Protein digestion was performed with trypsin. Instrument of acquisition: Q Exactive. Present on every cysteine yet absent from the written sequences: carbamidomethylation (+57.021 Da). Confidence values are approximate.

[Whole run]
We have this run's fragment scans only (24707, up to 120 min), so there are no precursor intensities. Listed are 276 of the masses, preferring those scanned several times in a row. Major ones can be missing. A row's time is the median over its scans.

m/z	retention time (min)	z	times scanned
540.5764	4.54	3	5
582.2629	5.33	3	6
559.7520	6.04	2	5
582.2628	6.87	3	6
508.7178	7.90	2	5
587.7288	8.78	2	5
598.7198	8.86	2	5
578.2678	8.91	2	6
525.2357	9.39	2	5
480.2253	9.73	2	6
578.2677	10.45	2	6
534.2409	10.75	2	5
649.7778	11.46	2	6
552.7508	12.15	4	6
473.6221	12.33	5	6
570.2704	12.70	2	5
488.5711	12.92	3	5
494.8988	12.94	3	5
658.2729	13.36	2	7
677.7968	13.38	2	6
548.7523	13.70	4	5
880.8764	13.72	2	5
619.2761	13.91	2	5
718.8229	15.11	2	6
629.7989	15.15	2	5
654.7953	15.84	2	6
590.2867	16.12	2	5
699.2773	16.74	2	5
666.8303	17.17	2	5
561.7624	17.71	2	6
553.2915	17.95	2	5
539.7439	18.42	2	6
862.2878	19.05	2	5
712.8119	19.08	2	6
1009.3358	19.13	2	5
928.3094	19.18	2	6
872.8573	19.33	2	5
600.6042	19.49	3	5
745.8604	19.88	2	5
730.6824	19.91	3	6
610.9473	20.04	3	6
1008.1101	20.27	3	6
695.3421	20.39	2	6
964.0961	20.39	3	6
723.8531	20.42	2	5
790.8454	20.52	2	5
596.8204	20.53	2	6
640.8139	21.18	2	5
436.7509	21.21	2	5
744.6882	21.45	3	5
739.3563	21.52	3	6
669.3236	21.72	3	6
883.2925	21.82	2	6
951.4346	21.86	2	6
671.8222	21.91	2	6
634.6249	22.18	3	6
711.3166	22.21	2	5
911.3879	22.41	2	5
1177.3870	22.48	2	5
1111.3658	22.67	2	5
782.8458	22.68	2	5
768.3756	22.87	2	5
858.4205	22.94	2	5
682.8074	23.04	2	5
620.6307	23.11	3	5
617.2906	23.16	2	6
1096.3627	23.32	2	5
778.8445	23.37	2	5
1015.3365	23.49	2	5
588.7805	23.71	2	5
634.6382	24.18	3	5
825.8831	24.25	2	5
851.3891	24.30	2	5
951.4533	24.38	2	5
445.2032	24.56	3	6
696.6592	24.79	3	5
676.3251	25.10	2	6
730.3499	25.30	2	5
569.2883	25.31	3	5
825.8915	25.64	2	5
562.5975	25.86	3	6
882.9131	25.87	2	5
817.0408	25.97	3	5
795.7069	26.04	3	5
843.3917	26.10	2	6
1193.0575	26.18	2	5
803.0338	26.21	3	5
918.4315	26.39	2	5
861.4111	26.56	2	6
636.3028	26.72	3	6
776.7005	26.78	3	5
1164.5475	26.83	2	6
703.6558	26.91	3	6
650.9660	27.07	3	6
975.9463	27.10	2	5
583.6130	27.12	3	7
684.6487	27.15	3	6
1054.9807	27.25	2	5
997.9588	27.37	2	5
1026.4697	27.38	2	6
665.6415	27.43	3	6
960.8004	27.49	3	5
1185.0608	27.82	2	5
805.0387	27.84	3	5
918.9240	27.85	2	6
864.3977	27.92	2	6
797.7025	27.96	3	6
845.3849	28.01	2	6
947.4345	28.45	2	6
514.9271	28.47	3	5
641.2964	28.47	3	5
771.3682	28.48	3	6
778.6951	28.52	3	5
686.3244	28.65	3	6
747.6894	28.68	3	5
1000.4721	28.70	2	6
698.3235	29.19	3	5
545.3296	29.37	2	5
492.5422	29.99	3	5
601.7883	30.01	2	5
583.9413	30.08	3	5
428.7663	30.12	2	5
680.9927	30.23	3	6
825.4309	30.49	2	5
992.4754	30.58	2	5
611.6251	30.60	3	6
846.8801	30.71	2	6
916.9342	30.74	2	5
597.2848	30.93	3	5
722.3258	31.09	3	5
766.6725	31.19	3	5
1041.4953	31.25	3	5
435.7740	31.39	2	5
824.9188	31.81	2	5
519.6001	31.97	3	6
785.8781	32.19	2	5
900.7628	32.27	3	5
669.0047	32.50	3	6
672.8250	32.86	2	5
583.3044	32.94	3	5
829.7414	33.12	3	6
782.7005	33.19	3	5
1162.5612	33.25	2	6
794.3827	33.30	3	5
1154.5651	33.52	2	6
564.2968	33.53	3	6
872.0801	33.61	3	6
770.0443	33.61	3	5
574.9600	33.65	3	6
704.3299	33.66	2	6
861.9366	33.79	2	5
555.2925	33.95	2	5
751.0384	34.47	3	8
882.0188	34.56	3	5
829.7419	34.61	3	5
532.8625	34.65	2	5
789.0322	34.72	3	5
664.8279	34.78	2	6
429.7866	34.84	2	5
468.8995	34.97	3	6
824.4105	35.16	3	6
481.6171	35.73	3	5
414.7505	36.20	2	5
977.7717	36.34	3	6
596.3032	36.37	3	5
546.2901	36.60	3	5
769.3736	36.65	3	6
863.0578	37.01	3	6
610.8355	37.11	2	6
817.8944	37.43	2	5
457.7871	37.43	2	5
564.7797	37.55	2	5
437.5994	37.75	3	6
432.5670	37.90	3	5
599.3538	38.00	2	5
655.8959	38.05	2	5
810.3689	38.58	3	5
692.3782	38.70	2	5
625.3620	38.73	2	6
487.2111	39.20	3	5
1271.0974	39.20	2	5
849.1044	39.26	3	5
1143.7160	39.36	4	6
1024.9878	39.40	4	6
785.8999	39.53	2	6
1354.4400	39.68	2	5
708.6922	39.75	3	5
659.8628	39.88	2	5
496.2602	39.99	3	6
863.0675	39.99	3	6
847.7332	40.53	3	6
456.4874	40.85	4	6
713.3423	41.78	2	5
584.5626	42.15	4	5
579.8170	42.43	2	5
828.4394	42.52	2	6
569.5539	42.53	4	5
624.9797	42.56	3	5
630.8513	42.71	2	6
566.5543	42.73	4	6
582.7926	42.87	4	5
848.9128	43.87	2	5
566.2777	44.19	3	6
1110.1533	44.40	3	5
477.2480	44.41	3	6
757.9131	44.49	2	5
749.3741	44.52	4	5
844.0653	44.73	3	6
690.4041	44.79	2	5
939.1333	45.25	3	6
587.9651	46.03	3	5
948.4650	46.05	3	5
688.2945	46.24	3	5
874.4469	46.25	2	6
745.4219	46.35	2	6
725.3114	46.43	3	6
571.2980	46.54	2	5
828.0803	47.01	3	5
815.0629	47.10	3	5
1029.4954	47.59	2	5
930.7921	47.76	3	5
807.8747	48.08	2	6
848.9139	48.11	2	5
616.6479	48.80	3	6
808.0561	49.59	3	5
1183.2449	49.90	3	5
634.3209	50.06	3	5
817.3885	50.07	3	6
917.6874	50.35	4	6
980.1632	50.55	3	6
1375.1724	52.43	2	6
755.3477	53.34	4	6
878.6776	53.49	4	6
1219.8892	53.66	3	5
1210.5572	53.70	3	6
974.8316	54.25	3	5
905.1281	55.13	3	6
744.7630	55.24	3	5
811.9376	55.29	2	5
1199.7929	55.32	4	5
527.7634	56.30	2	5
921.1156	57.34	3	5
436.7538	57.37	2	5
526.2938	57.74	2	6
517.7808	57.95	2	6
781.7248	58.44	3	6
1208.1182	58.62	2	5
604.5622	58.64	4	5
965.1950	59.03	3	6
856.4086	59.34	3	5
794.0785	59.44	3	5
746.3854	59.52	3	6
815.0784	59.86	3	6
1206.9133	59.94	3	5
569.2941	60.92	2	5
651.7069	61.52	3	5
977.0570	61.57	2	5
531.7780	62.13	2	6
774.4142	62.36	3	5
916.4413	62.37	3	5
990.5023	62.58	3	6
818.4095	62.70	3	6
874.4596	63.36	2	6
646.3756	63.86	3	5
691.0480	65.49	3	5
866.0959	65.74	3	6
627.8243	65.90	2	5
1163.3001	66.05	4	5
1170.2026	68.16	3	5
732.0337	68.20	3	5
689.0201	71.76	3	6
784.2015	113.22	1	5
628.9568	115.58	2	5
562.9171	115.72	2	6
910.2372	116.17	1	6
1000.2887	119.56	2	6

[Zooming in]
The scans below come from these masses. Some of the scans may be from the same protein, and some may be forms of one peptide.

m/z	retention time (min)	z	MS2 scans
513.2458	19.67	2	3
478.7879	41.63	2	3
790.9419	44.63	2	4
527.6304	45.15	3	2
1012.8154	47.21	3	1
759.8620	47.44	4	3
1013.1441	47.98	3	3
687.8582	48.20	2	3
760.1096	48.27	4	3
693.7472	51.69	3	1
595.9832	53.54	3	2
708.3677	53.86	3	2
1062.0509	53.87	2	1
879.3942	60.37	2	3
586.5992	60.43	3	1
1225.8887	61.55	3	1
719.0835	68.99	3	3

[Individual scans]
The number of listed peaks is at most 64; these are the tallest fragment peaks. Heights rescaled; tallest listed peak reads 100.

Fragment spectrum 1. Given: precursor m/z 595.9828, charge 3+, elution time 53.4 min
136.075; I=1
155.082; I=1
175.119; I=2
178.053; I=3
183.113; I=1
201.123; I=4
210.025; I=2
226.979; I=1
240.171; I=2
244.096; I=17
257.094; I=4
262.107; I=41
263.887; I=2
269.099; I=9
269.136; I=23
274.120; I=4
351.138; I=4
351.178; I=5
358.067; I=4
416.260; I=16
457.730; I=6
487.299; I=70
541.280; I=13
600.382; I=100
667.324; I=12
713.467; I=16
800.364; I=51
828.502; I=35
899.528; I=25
Fragment matches:
175.12 y1
416.26 y4
487.30 y5
600.38 y6
713.47 y7
828.50 y8
899.53 y9
274.12 b2
541.28 b5
155.08 internal-PG
Peptide call: LCPGIVSCADIIAVAAR
Probability correct: 99%

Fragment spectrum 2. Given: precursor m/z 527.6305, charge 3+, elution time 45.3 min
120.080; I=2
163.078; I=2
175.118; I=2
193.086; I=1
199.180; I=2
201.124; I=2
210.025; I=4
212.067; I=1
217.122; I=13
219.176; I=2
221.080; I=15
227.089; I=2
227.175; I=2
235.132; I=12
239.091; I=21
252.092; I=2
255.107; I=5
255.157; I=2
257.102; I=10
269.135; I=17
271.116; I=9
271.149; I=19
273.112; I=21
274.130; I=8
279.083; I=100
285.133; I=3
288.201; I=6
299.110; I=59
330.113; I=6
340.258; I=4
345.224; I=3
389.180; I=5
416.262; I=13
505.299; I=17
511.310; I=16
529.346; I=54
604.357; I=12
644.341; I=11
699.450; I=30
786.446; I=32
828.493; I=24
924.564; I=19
Fragment matches:
175.12 y1
345.22 y3
416.26 y4
529.35 y5
699.45 y7
924.56 y9
511.31 y10++
201.12 b2
Peptide call: ISGSNTPPQGLLALGR
Probability correct: 99%

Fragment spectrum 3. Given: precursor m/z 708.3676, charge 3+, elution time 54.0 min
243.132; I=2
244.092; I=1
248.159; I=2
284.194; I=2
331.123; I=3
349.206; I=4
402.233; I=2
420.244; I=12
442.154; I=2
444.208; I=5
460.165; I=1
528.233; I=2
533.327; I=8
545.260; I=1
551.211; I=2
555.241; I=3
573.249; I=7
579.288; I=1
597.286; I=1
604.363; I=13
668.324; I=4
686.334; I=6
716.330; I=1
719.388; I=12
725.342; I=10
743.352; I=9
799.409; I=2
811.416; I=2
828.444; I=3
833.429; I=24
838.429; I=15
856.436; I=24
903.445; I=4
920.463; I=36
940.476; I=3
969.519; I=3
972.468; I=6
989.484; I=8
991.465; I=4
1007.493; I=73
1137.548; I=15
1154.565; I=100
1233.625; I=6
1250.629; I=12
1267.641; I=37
Fragment matches:
248.16 y2
349.21 y3
420.24 y4
533.33 y5
604.36 y6
719.39 y7
833.43 y8
920.46 y9
1007.49 y10
1154.57 y11
1267.64 y12
284.19 b3
743.35 b7
856.44 b8
969.52 b9
402.23 y4-H2O
903.45 y9-NH3
989.48 y10-H2O
1250.63 y12-NH3
597.29 b6-H2O
725.34 b7-H2O
838.43 b8-H2O
828.44 a8
243.13 internal-LE
244.09 internal-DQ
331.12 internal-SDQ
444.21 internal-SDQI
460.17 internal-ESDQ
Peptide call: GLLESDQILFSSNDAIATTK
Probability correct: 99%

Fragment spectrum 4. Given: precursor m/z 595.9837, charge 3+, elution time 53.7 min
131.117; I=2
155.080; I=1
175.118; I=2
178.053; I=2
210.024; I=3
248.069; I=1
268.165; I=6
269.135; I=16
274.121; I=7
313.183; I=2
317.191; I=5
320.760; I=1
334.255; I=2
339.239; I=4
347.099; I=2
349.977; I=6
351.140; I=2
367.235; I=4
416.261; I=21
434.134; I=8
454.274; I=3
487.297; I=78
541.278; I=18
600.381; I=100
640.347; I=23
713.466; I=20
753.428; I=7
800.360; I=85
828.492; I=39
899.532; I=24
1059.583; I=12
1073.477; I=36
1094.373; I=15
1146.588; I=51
The same precursor as scan 1 and at about the same time. The peaks in common include that scan's b5, y1, y4, y5, y6, y7, y8 and y9.
Fragment matches:
175.12 y1
317.19 y3
416.26 y4
487.30 y5
600.38 y6
713.47 y7
828.49 y8
899.53 y9
1146.59 y11
274.12 b2
541.28 b5
640.35 b6
1073.48 b10
155.08 internal-PG
248.07 internal-SC
268.17 internal-PGI
347.10 internal-CAD
367.24 internal-PGIV
434.13 internal-SCAD
Peptide call: LCPGIVSCADIIAVAAR
Probability correct: 99%

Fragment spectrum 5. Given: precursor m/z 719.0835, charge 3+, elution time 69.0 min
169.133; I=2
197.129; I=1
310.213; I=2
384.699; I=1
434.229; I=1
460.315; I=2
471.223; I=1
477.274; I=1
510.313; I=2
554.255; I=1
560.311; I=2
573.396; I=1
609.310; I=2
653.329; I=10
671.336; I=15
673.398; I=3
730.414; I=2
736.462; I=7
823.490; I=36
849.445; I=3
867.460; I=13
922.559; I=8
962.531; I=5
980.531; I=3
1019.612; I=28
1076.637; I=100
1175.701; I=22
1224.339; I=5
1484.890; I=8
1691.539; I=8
Fragment matches:
460.32 y4
573.40 y5
736.46 y6
823.49 y7
922.56 y8
1019.61 y9
510.31 y9++
1076.64 y10
1175.70 y11
1484.89 y14
471.22 b5
671.34 b7
867.46 b9
980.53 b10
554.26 b6-H2O
653.33 b7-H2O
849.45 b9-H2O
962.53 b10-H2O
169.13 internal-VP-CO
197.13 internal-VP
310.21 internal-PVL
477.27 internal-SYLL
560.31 internal-PVSYL
Peptide call: AQGVDTVPVLVGPVSYLLLSK
Probability correct: 99%

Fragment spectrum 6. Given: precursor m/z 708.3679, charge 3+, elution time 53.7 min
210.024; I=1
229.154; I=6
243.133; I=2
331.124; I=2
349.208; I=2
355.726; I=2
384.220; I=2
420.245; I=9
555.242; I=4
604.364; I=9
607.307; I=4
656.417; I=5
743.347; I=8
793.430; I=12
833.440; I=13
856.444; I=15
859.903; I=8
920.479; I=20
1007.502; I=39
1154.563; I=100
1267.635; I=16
The same precursor as scan 3 and at about the same time. Recurring here: scan 3's y3, y4, y6, y8, y9, y10, y11 and y12.
Fragment matches:
349.21 y3
420.25 y4
604.36 y6
833.44 y8
920.48 y9
1007.50 y10
1154.56 y11
1267.64 y12
743.35 b7
856.44 b8
243.13 internal-LE
331.12 internal-SDQ
Peptide call: GLLESDQILFSSNDAIATTK
Probability correct: 90%

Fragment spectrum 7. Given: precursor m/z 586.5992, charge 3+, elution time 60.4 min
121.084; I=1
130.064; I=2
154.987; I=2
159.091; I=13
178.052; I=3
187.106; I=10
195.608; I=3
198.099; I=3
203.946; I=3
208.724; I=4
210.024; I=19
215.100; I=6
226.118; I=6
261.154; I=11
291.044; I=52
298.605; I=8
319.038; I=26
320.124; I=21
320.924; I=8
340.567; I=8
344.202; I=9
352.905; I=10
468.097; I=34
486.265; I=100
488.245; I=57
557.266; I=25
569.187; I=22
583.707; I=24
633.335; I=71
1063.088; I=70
Fragment matches:
261.15 y2
486.27 y4
633.34 y5
320.12 b3
159.09 Imm-W
Peptide call: FDGFDLDWEFPQNK
Probability correct: 90%

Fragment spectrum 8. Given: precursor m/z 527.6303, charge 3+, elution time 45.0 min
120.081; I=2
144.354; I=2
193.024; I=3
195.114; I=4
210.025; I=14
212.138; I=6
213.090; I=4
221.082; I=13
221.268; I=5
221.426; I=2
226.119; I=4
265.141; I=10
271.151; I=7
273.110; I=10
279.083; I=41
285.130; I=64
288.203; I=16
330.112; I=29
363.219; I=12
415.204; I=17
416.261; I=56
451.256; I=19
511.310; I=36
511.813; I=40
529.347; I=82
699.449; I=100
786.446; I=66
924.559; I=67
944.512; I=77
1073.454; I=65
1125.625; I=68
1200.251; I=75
Same precursor as scan 2 and at about the same time. Shared peaks include scan 2's y4, y5, y7, y9 and y10++.
Fragment matches:
416.26 y4
529.35 y5
699.45 y7
924.56 y9
511.31 y10++
511.81 y10++ M+1
Peptide call: ISGSNTPPQGLLALGR
Probability correct: 90%

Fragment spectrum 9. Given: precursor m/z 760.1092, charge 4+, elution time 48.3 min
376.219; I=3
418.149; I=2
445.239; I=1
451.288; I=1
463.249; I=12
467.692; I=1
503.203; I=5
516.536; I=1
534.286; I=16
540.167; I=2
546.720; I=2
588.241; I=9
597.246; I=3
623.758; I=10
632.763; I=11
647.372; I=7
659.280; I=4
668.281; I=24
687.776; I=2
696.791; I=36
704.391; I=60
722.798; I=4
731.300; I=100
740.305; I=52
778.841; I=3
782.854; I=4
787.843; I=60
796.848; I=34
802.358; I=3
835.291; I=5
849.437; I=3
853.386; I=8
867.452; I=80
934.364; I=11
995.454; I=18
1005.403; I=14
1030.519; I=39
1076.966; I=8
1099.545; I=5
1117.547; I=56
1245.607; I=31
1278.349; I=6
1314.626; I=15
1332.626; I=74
Fragment matches:
376.22 y4
463.25 y5
534.29 y6
647.37 y7
704.39 y8
867.45 y9
1030.52 y10
1117.55 y11
1245.61 y13
1332.63 y14
540.17 b5
835.29 b8
418.15 b8++
934.36 b9
467.69 b9++
1005.40 b10
503.20 b10++
546.72 b11++
597.25 b12++
632.76 b13++
668.28 b14++
696.79 b15++
740.31 b16++
796.85 b17++
853.39 b18++
445.24 y5-H2O
849.44 y9-H2O
1099.55 y11-H2O
1314.63 y14-H2O
588.24 b12-H2O++
623.76 b13-H2O++
659.28 b14-H2O++
687.78 b15-H2O++
731.30 b16-H2O++
787.84 b17-H2O++
995.45 b22-H2O++
1076.97 b23-H2O++
Peptide call: DDN[+0.9840]GHGTHVASTAAGSLISGASYYGLASGTAK
Probability correct: 90%

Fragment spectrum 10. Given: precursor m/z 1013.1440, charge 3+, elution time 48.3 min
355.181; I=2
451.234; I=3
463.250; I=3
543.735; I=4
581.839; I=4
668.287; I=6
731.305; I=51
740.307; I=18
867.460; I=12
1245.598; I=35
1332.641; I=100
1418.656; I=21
The same neutral mass as scan 9, at another charge and at about the same time. Recurring here: that scan's b14++, b16++, y5, y9, y13 and y14.
Fragment matches:
463.25 y5
867.46 y9
1245.60 y13
1332.64 y14
668.29 b14++
740.31 b16++
731.31 b16-H2O++
Peptide call: DDN[+0.9840]GHGTHVASTAAGSLISGASYYGLASGTAK
Probability correct: 60%

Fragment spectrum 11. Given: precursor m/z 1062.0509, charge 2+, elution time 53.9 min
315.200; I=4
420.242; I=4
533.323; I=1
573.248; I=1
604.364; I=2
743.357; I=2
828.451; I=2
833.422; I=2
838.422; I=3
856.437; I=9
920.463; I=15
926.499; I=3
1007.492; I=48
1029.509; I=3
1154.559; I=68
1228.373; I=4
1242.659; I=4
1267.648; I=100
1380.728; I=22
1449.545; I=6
Same neutral mass as scan 6, at another charge and at about the same time. Shared peaks include scan 6's b8, y4, y6, y8, y9, y10, y11 and y12.
Fragment matches:
420.24 y4
533.32 y5
604.36 y6
833.42 y8
920.46 y9
1007.49 y10
1154.56 y11
1267.65 y12
1380.73 y13
743.36 b7
856.44 b8
838.42 b8-H2O
Peptide call: GLLESDQILFSSNDAIATTK
Probability correct: 90%

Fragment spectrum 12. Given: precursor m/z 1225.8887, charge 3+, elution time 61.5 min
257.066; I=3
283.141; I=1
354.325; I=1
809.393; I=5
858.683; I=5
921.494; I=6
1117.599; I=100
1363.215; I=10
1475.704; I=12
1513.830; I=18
Fragment matches:
921.49 y7
1117.60 y9
283.14 internal-PNA
Peptide call: YVFWMTGDYGSHPDDNYDPNALPVIENINYR
Probability correct: 60%

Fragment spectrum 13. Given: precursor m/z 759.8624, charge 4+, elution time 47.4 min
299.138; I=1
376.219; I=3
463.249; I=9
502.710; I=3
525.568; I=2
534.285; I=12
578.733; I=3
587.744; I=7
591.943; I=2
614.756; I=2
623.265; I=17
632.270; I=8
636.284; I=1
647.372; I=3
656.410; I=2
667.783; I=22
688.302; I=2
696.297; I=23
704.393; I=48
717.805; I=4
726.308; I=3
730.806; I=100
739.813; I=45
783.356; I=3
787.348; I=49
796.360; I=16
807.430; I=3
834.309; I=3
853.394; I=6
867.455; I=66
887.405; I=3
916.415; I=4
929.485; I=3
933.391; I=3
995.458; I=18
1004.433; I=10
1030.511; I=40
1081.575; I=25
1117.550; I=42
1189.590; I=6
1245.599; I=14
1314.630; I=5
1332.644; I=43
Compared with scan 9, this peptide measures about 0.99 Da lighter. Recurring here: scan 9's y6, y7, y8, y9, y10, y11, y13 and y14. Shifted by that mass, divided by the ion's charge: that scan's b8 to 834.31, b9 to 933.39, b10 to 1004.43, b10++ to 502.71, b13++ to 632.27.
Fragment matches:
376.22 y4
463.25 y5
534.29 y6
647.37 y7
704.39 y8
867.46 y9
1030.51 y10
1117.55 y11
1245.60 y13
1332.64 y14
834.31 b8
933.39 b9
1004.43 b10
502.71 b10++
632.27 b13++
667.78 b14++
696.30 b15++
739.81 b16++
796.36 b17++
1314.63 y14-H2O
587.74 b12-H2O++
623.27 b13-H2O++
730.81 b16-H2O++
787.35 b17-H2O++
887.41 b19-H2O++
916.42 b20-NH3++
995.46 b22-NH3++
Peptide call: DDNGHGTHVASTAAGSLISGASYYGLASGTAK
Probability correct: 99%

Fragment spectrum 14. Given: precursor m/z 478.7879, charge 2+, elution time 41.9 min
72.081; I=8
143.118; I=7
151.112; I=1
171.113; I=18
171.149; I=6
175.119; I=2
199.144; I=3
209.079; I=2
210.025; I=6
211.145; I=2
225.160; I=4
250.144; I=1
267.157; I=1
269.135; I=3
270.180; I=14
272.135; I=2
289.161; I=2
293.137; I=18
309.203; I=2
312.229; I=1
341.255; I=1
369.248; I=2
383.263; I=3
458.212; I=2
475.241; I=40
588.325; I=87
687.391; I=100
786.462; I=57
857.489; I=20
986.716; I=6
Fragment matches:
175.12 y1
289.16 y2
475.24 y3
588.33 y4
687.39 y5
786.46 y6
857.49 y7
171.11 b2
270.18 b3
369.25 b4
272.14 y2-NH3
458.21 y3-NH3
143.12 a2
341.26 a4
171.15 internal-VV-CO
199.14 internal-VV
312.23 internal-VVL
383.26 internal-AVVL
72.08 Imm-V
Peptide call: VAVVLWNR
Probability correct: 99%

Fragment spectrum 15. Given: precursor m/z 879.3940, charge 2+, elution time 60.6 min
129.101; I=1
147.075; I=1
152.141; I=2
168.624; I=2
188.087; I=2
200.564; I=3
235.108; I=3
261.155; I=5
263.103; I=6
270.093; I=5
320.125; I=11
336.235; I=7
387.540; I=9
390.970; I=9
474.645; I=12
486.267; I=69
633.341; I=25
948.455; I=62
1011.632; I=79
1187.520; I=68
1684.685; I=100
Same neutral mass as scan 7, at another charge and at about the same time. The peaks in common include scan 7's b3, y2, y4 and y5.
Fragment matches:
261.16 y2
486.27 y4
633.34 y5
948.46 y7
263.10 b2
320.13 b3
129.10 y1-H2O
235.11 a2
Peptide call: FDGFDLDWEFPQNK
Probability correct: 90%

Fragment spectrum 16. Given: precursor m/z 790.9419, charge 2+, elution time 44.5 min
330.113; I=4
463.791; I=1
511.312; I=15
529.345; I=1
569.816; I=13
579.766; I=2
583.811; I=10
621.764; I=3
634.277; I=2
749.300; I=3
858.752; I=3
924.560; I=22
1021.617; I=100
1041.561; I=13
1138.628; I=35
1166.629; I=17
Same neutral mass as scan 8, in a different charge state. The peaks in common include that scan's y5, y9 and y10++.
Fragment matches:
529.35 y5
924.56 y9
1021.62 y10
511.31 y10++
Peptide call: ISGSNTPPQGLLALGR
Probability correct: 60%

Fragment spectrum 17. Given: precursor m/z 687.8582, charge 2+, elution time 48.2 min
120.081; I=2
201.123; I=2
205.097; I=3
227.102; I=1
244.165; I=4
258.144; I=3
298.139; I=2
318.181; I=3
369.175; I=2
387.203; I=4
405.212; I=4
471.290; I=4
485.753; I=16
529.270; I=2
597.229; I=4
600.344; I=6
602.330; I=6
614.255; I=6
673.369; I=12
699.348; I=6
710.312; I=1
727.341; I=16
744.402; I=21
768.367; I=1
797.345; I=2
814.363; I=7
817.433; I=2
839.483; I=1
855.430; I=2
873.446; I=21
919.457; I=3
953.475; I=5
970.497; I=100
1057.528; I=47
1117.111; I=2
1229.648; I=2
Fragment matches:
244.17 y2
471.29 y4
602.33 y5
673.37 y6
744.40 y7
873.45 y8
970.50 y9
485.75 y9++
1057.53 y10
529.27 y10++
205.10 b2
318.18 b3
405.21 b4
855.43 y8-H2O
953.48 y9-NH3
387.20 b4-H2O
201.12 internal-IS
227.10 internal-PE
258.14 internal-GIS
298.14 internal-PEA
369.18 internal-PEAA
614.26 internal-PEAAMN
120.08 Imm-F
Peptide call: FGISPEAAMNLPK
Probability correct: 99%

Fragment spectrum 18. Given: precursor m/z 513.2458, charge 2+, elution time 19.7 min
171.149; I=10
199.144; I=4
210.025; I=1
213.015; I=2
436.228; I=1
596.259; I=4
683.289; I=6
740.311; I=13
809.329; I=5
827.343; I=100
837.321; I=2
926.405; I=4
Fragment matches:
436.23 y3
596.26 y4
683.29 y5
740.31 y6
827.34 y7
926.41 y8
199.14 b2
809.33 y7-H2O
171.15 a2
Peptide call: VVSGSCNFR
Probability correct: 99%

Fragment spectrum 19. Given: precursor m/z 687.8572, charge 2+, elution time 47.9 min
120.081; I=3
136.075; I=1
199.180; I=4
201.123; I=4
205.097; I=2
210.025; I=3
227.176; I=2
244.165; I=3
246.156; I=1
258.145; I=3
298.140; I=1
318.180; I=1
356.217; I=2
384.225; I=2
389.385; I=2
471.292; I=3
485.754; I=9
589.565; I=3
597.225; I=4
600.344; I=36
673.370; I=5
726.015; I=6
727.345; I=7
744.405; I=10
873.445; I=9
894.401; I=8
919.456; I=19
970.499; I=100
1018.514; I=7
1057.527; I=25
Same precursor as scan 17 and at about the same time. Recurring here: that scan's y2, y4, y6, y7, y8, y9, y9++ and y10.
Fragment matches:
244.17 y2
471.29 y4
673.37 y6
744.41 y7
873.45 y8
970.50 y9
485.75 y9++
1057.53 y10
205.10 b2
318.18 b3
201.12 internal-IS
258.15 internal-GIS
298.14 internal-PEA
120.08 Imm-F
Peptide call: FGISPEAAMNLPK
Probability correct: 99%

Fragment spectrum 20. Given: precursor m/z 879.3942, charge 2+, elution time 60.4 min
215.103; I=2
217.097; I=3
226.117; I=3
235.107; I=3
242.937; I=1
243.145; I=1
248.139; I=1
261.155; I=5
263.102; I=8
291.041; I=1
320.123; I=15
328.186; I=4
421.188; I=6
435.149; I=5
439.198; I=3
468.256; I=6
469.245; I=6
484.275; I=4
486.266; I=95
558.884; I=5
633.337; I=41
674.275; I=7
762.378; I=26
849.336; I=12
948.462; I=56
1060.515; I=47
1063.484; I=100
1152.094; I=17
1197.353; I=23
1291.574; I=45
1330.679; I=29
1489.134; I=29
Same precursor as scan 15 and at about the same time. Recurring here: that scan's b2, b3, y2, y4, y5 and y7.
Fragment matches:
261.16 y2
486.27 y4
633.34 y5
762.38 y6
948.46 y7
1063.48 y8
1291.57 y10
263.10 b2
320.12 b3
243.15 y2-H2O
468.26 y4-H2O
469.25 y4-NH3
235.11 a2
226.12 internal-PQ
435.15 internal-DGFD
Peptide call: FDGFDLDWEFPQNK
Probability correct: 99%

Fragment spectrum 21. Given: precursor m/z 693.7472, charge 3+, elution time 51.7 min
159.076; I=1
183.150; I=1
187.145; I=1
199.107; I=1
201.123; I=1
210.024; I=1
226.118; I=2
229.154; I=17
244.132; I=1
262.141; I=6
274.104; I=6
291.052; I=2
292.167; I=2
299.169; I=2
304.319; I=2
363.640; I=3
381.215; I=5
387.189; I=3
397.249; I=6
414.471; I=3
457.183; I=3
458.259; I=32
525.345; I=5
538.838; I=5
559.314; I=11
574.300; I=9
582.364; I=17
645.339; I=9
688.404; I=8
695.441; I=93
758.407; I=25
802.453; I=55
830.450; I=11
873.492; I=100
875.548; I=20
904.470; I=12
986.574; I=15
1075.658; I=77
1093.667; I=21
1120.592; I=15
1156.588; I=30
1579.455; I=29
Fragment matches:
229.15 y2
397.25 y4
525.35 y5
688.40 y6
802.45 y7
873.49 y8
986.57 y9
582.36 b6
695.44 b7
1093.67 b11
875.55 b9-H2O
1075.66 b11-H2O
159.08 internal-AS
199.11 internal-PT
201.12 internal-TV
292.17 internal-YK
Peptide call: KPVASVLPTVTIANYKPAPL
Probability correct: 90%

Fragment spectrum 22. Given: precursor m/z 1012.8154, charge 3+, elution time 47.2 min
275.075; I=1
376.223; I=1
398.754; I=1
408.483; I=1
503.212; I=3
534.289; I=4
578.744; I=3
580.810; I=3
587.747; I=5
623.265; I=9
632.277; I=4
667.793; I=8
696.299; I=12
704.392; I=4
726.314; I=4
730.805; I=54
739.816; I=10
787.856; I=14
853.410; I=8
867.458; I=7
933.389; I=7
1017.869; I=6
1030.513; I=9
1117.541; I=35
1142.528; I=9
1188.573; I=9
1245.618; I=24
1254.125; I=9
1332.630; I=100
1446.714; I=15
The same neutral mass as scan 13, at another charge and at about the same time. Recurring here: that scan's y4, y6, y8, y9, y10, y11, y13 and y14.
Fragment matches:
376.22 y4
534.29 y6
704.39 y8
867.46 y9
1030.51 y10
1117.54 y11
1188.57 y12
1245.62 y13
1332.63 y14
933.39 b9
632.28 b13++
667.79 b14++
696.30 b15++
739.82 b16++
587.75 b12-H2O++
623.27 b13-H2O++
730.81 b16-H2O++
787.86 b17-NH3++
Peptide call: DDNGHGTHVASTAAGSLISGASYYGLASGTAK
Probability correct: 90%

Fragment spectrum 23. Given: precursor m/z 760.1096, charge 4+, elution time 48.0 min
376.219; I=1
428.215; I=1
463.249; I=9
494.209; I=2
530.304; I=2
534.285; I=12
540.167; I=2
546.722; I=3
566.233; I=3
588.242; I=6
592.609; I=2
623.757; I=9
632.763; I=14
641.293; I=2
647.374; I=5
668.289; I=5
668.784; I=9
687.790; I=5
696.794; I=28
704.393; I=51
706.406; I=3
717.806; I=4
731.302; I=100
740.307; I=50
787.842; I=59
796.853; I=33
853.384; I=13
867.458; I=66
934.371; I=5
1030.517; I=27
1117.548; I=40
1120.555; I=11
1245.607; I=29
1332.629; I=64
Same precursor as scan 9 and at about the same time. Recurring here: scan 9's y6, y7, y8, y9, y10, y11, y13 and y14.
Fragment matches:
376.22 y4
463.25 y5
534.29 y6
647.37 y7
704.39 y8
867.46 y9
1030.52 y10
1117.55 y11
1245.61 y13
1332.63 y14
540.17 b5
934.37 b9
546.72 b11++
632.76 b13++
668.29 b14++
696.79 b15++
740.31 b16++
796.85 b17++
853.38 b18++
494.21 b10-H2O++
588.24 b12-H2O++
623.76 b13-H2O++
687.79 b15-H2O++
731.30 b16-H2O++
787.84 b17-H2O++
Peptide call: DDN[+0.9840]GHGTHVASTAAGSLISGASYYGLASGTAK
Probability correct: 90%

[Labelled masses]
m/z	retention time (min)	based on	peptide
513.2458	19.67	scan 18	VVSGSCNFR
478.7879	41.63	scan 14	VAVVLWNR
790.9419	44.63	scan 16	ISGSNTPPQGLLALGR (uncertain)
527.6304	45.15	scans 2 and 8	ISGSNTPPQGLLALGR
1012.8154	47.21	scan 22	DDNGHGTHVASTAAGSLISGASYYGLASGTAK
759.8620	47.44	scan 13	DDNGHGTHVASTAAGSLISGASYYGLASGTAK
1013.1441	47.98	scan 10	DDN[+0.9840]GHGTHVASTAAGSLISGASYYGLASGTAK (uncertain)
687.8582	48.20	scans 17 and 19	FGISPEAAMNLPK
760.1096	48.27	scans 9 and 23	DDN[+0.9840]GHGTHVASTAAGSLISGASYYGLASGTAK
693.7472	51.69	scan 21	KPVASVLPTVTIANYKPAPL
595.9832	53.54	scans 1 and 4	LCPGIVSCADIIAVAAR
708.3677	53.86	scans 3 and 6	GLLESDQILFSSNDAIATTK
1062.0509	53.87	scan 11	GLLESDQILFSSNDAIATTK
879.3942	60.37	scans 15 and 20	FDGFDLDWEFPQNK
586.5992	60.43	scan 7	FDGFDLDWEFPQNK
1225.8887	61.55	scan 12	YVFWMTGDYGSHPDDNYDPNALPVIENINYR (uncertain)
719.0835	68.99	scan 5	AQGVDTVPVLVGPVSYLLLSK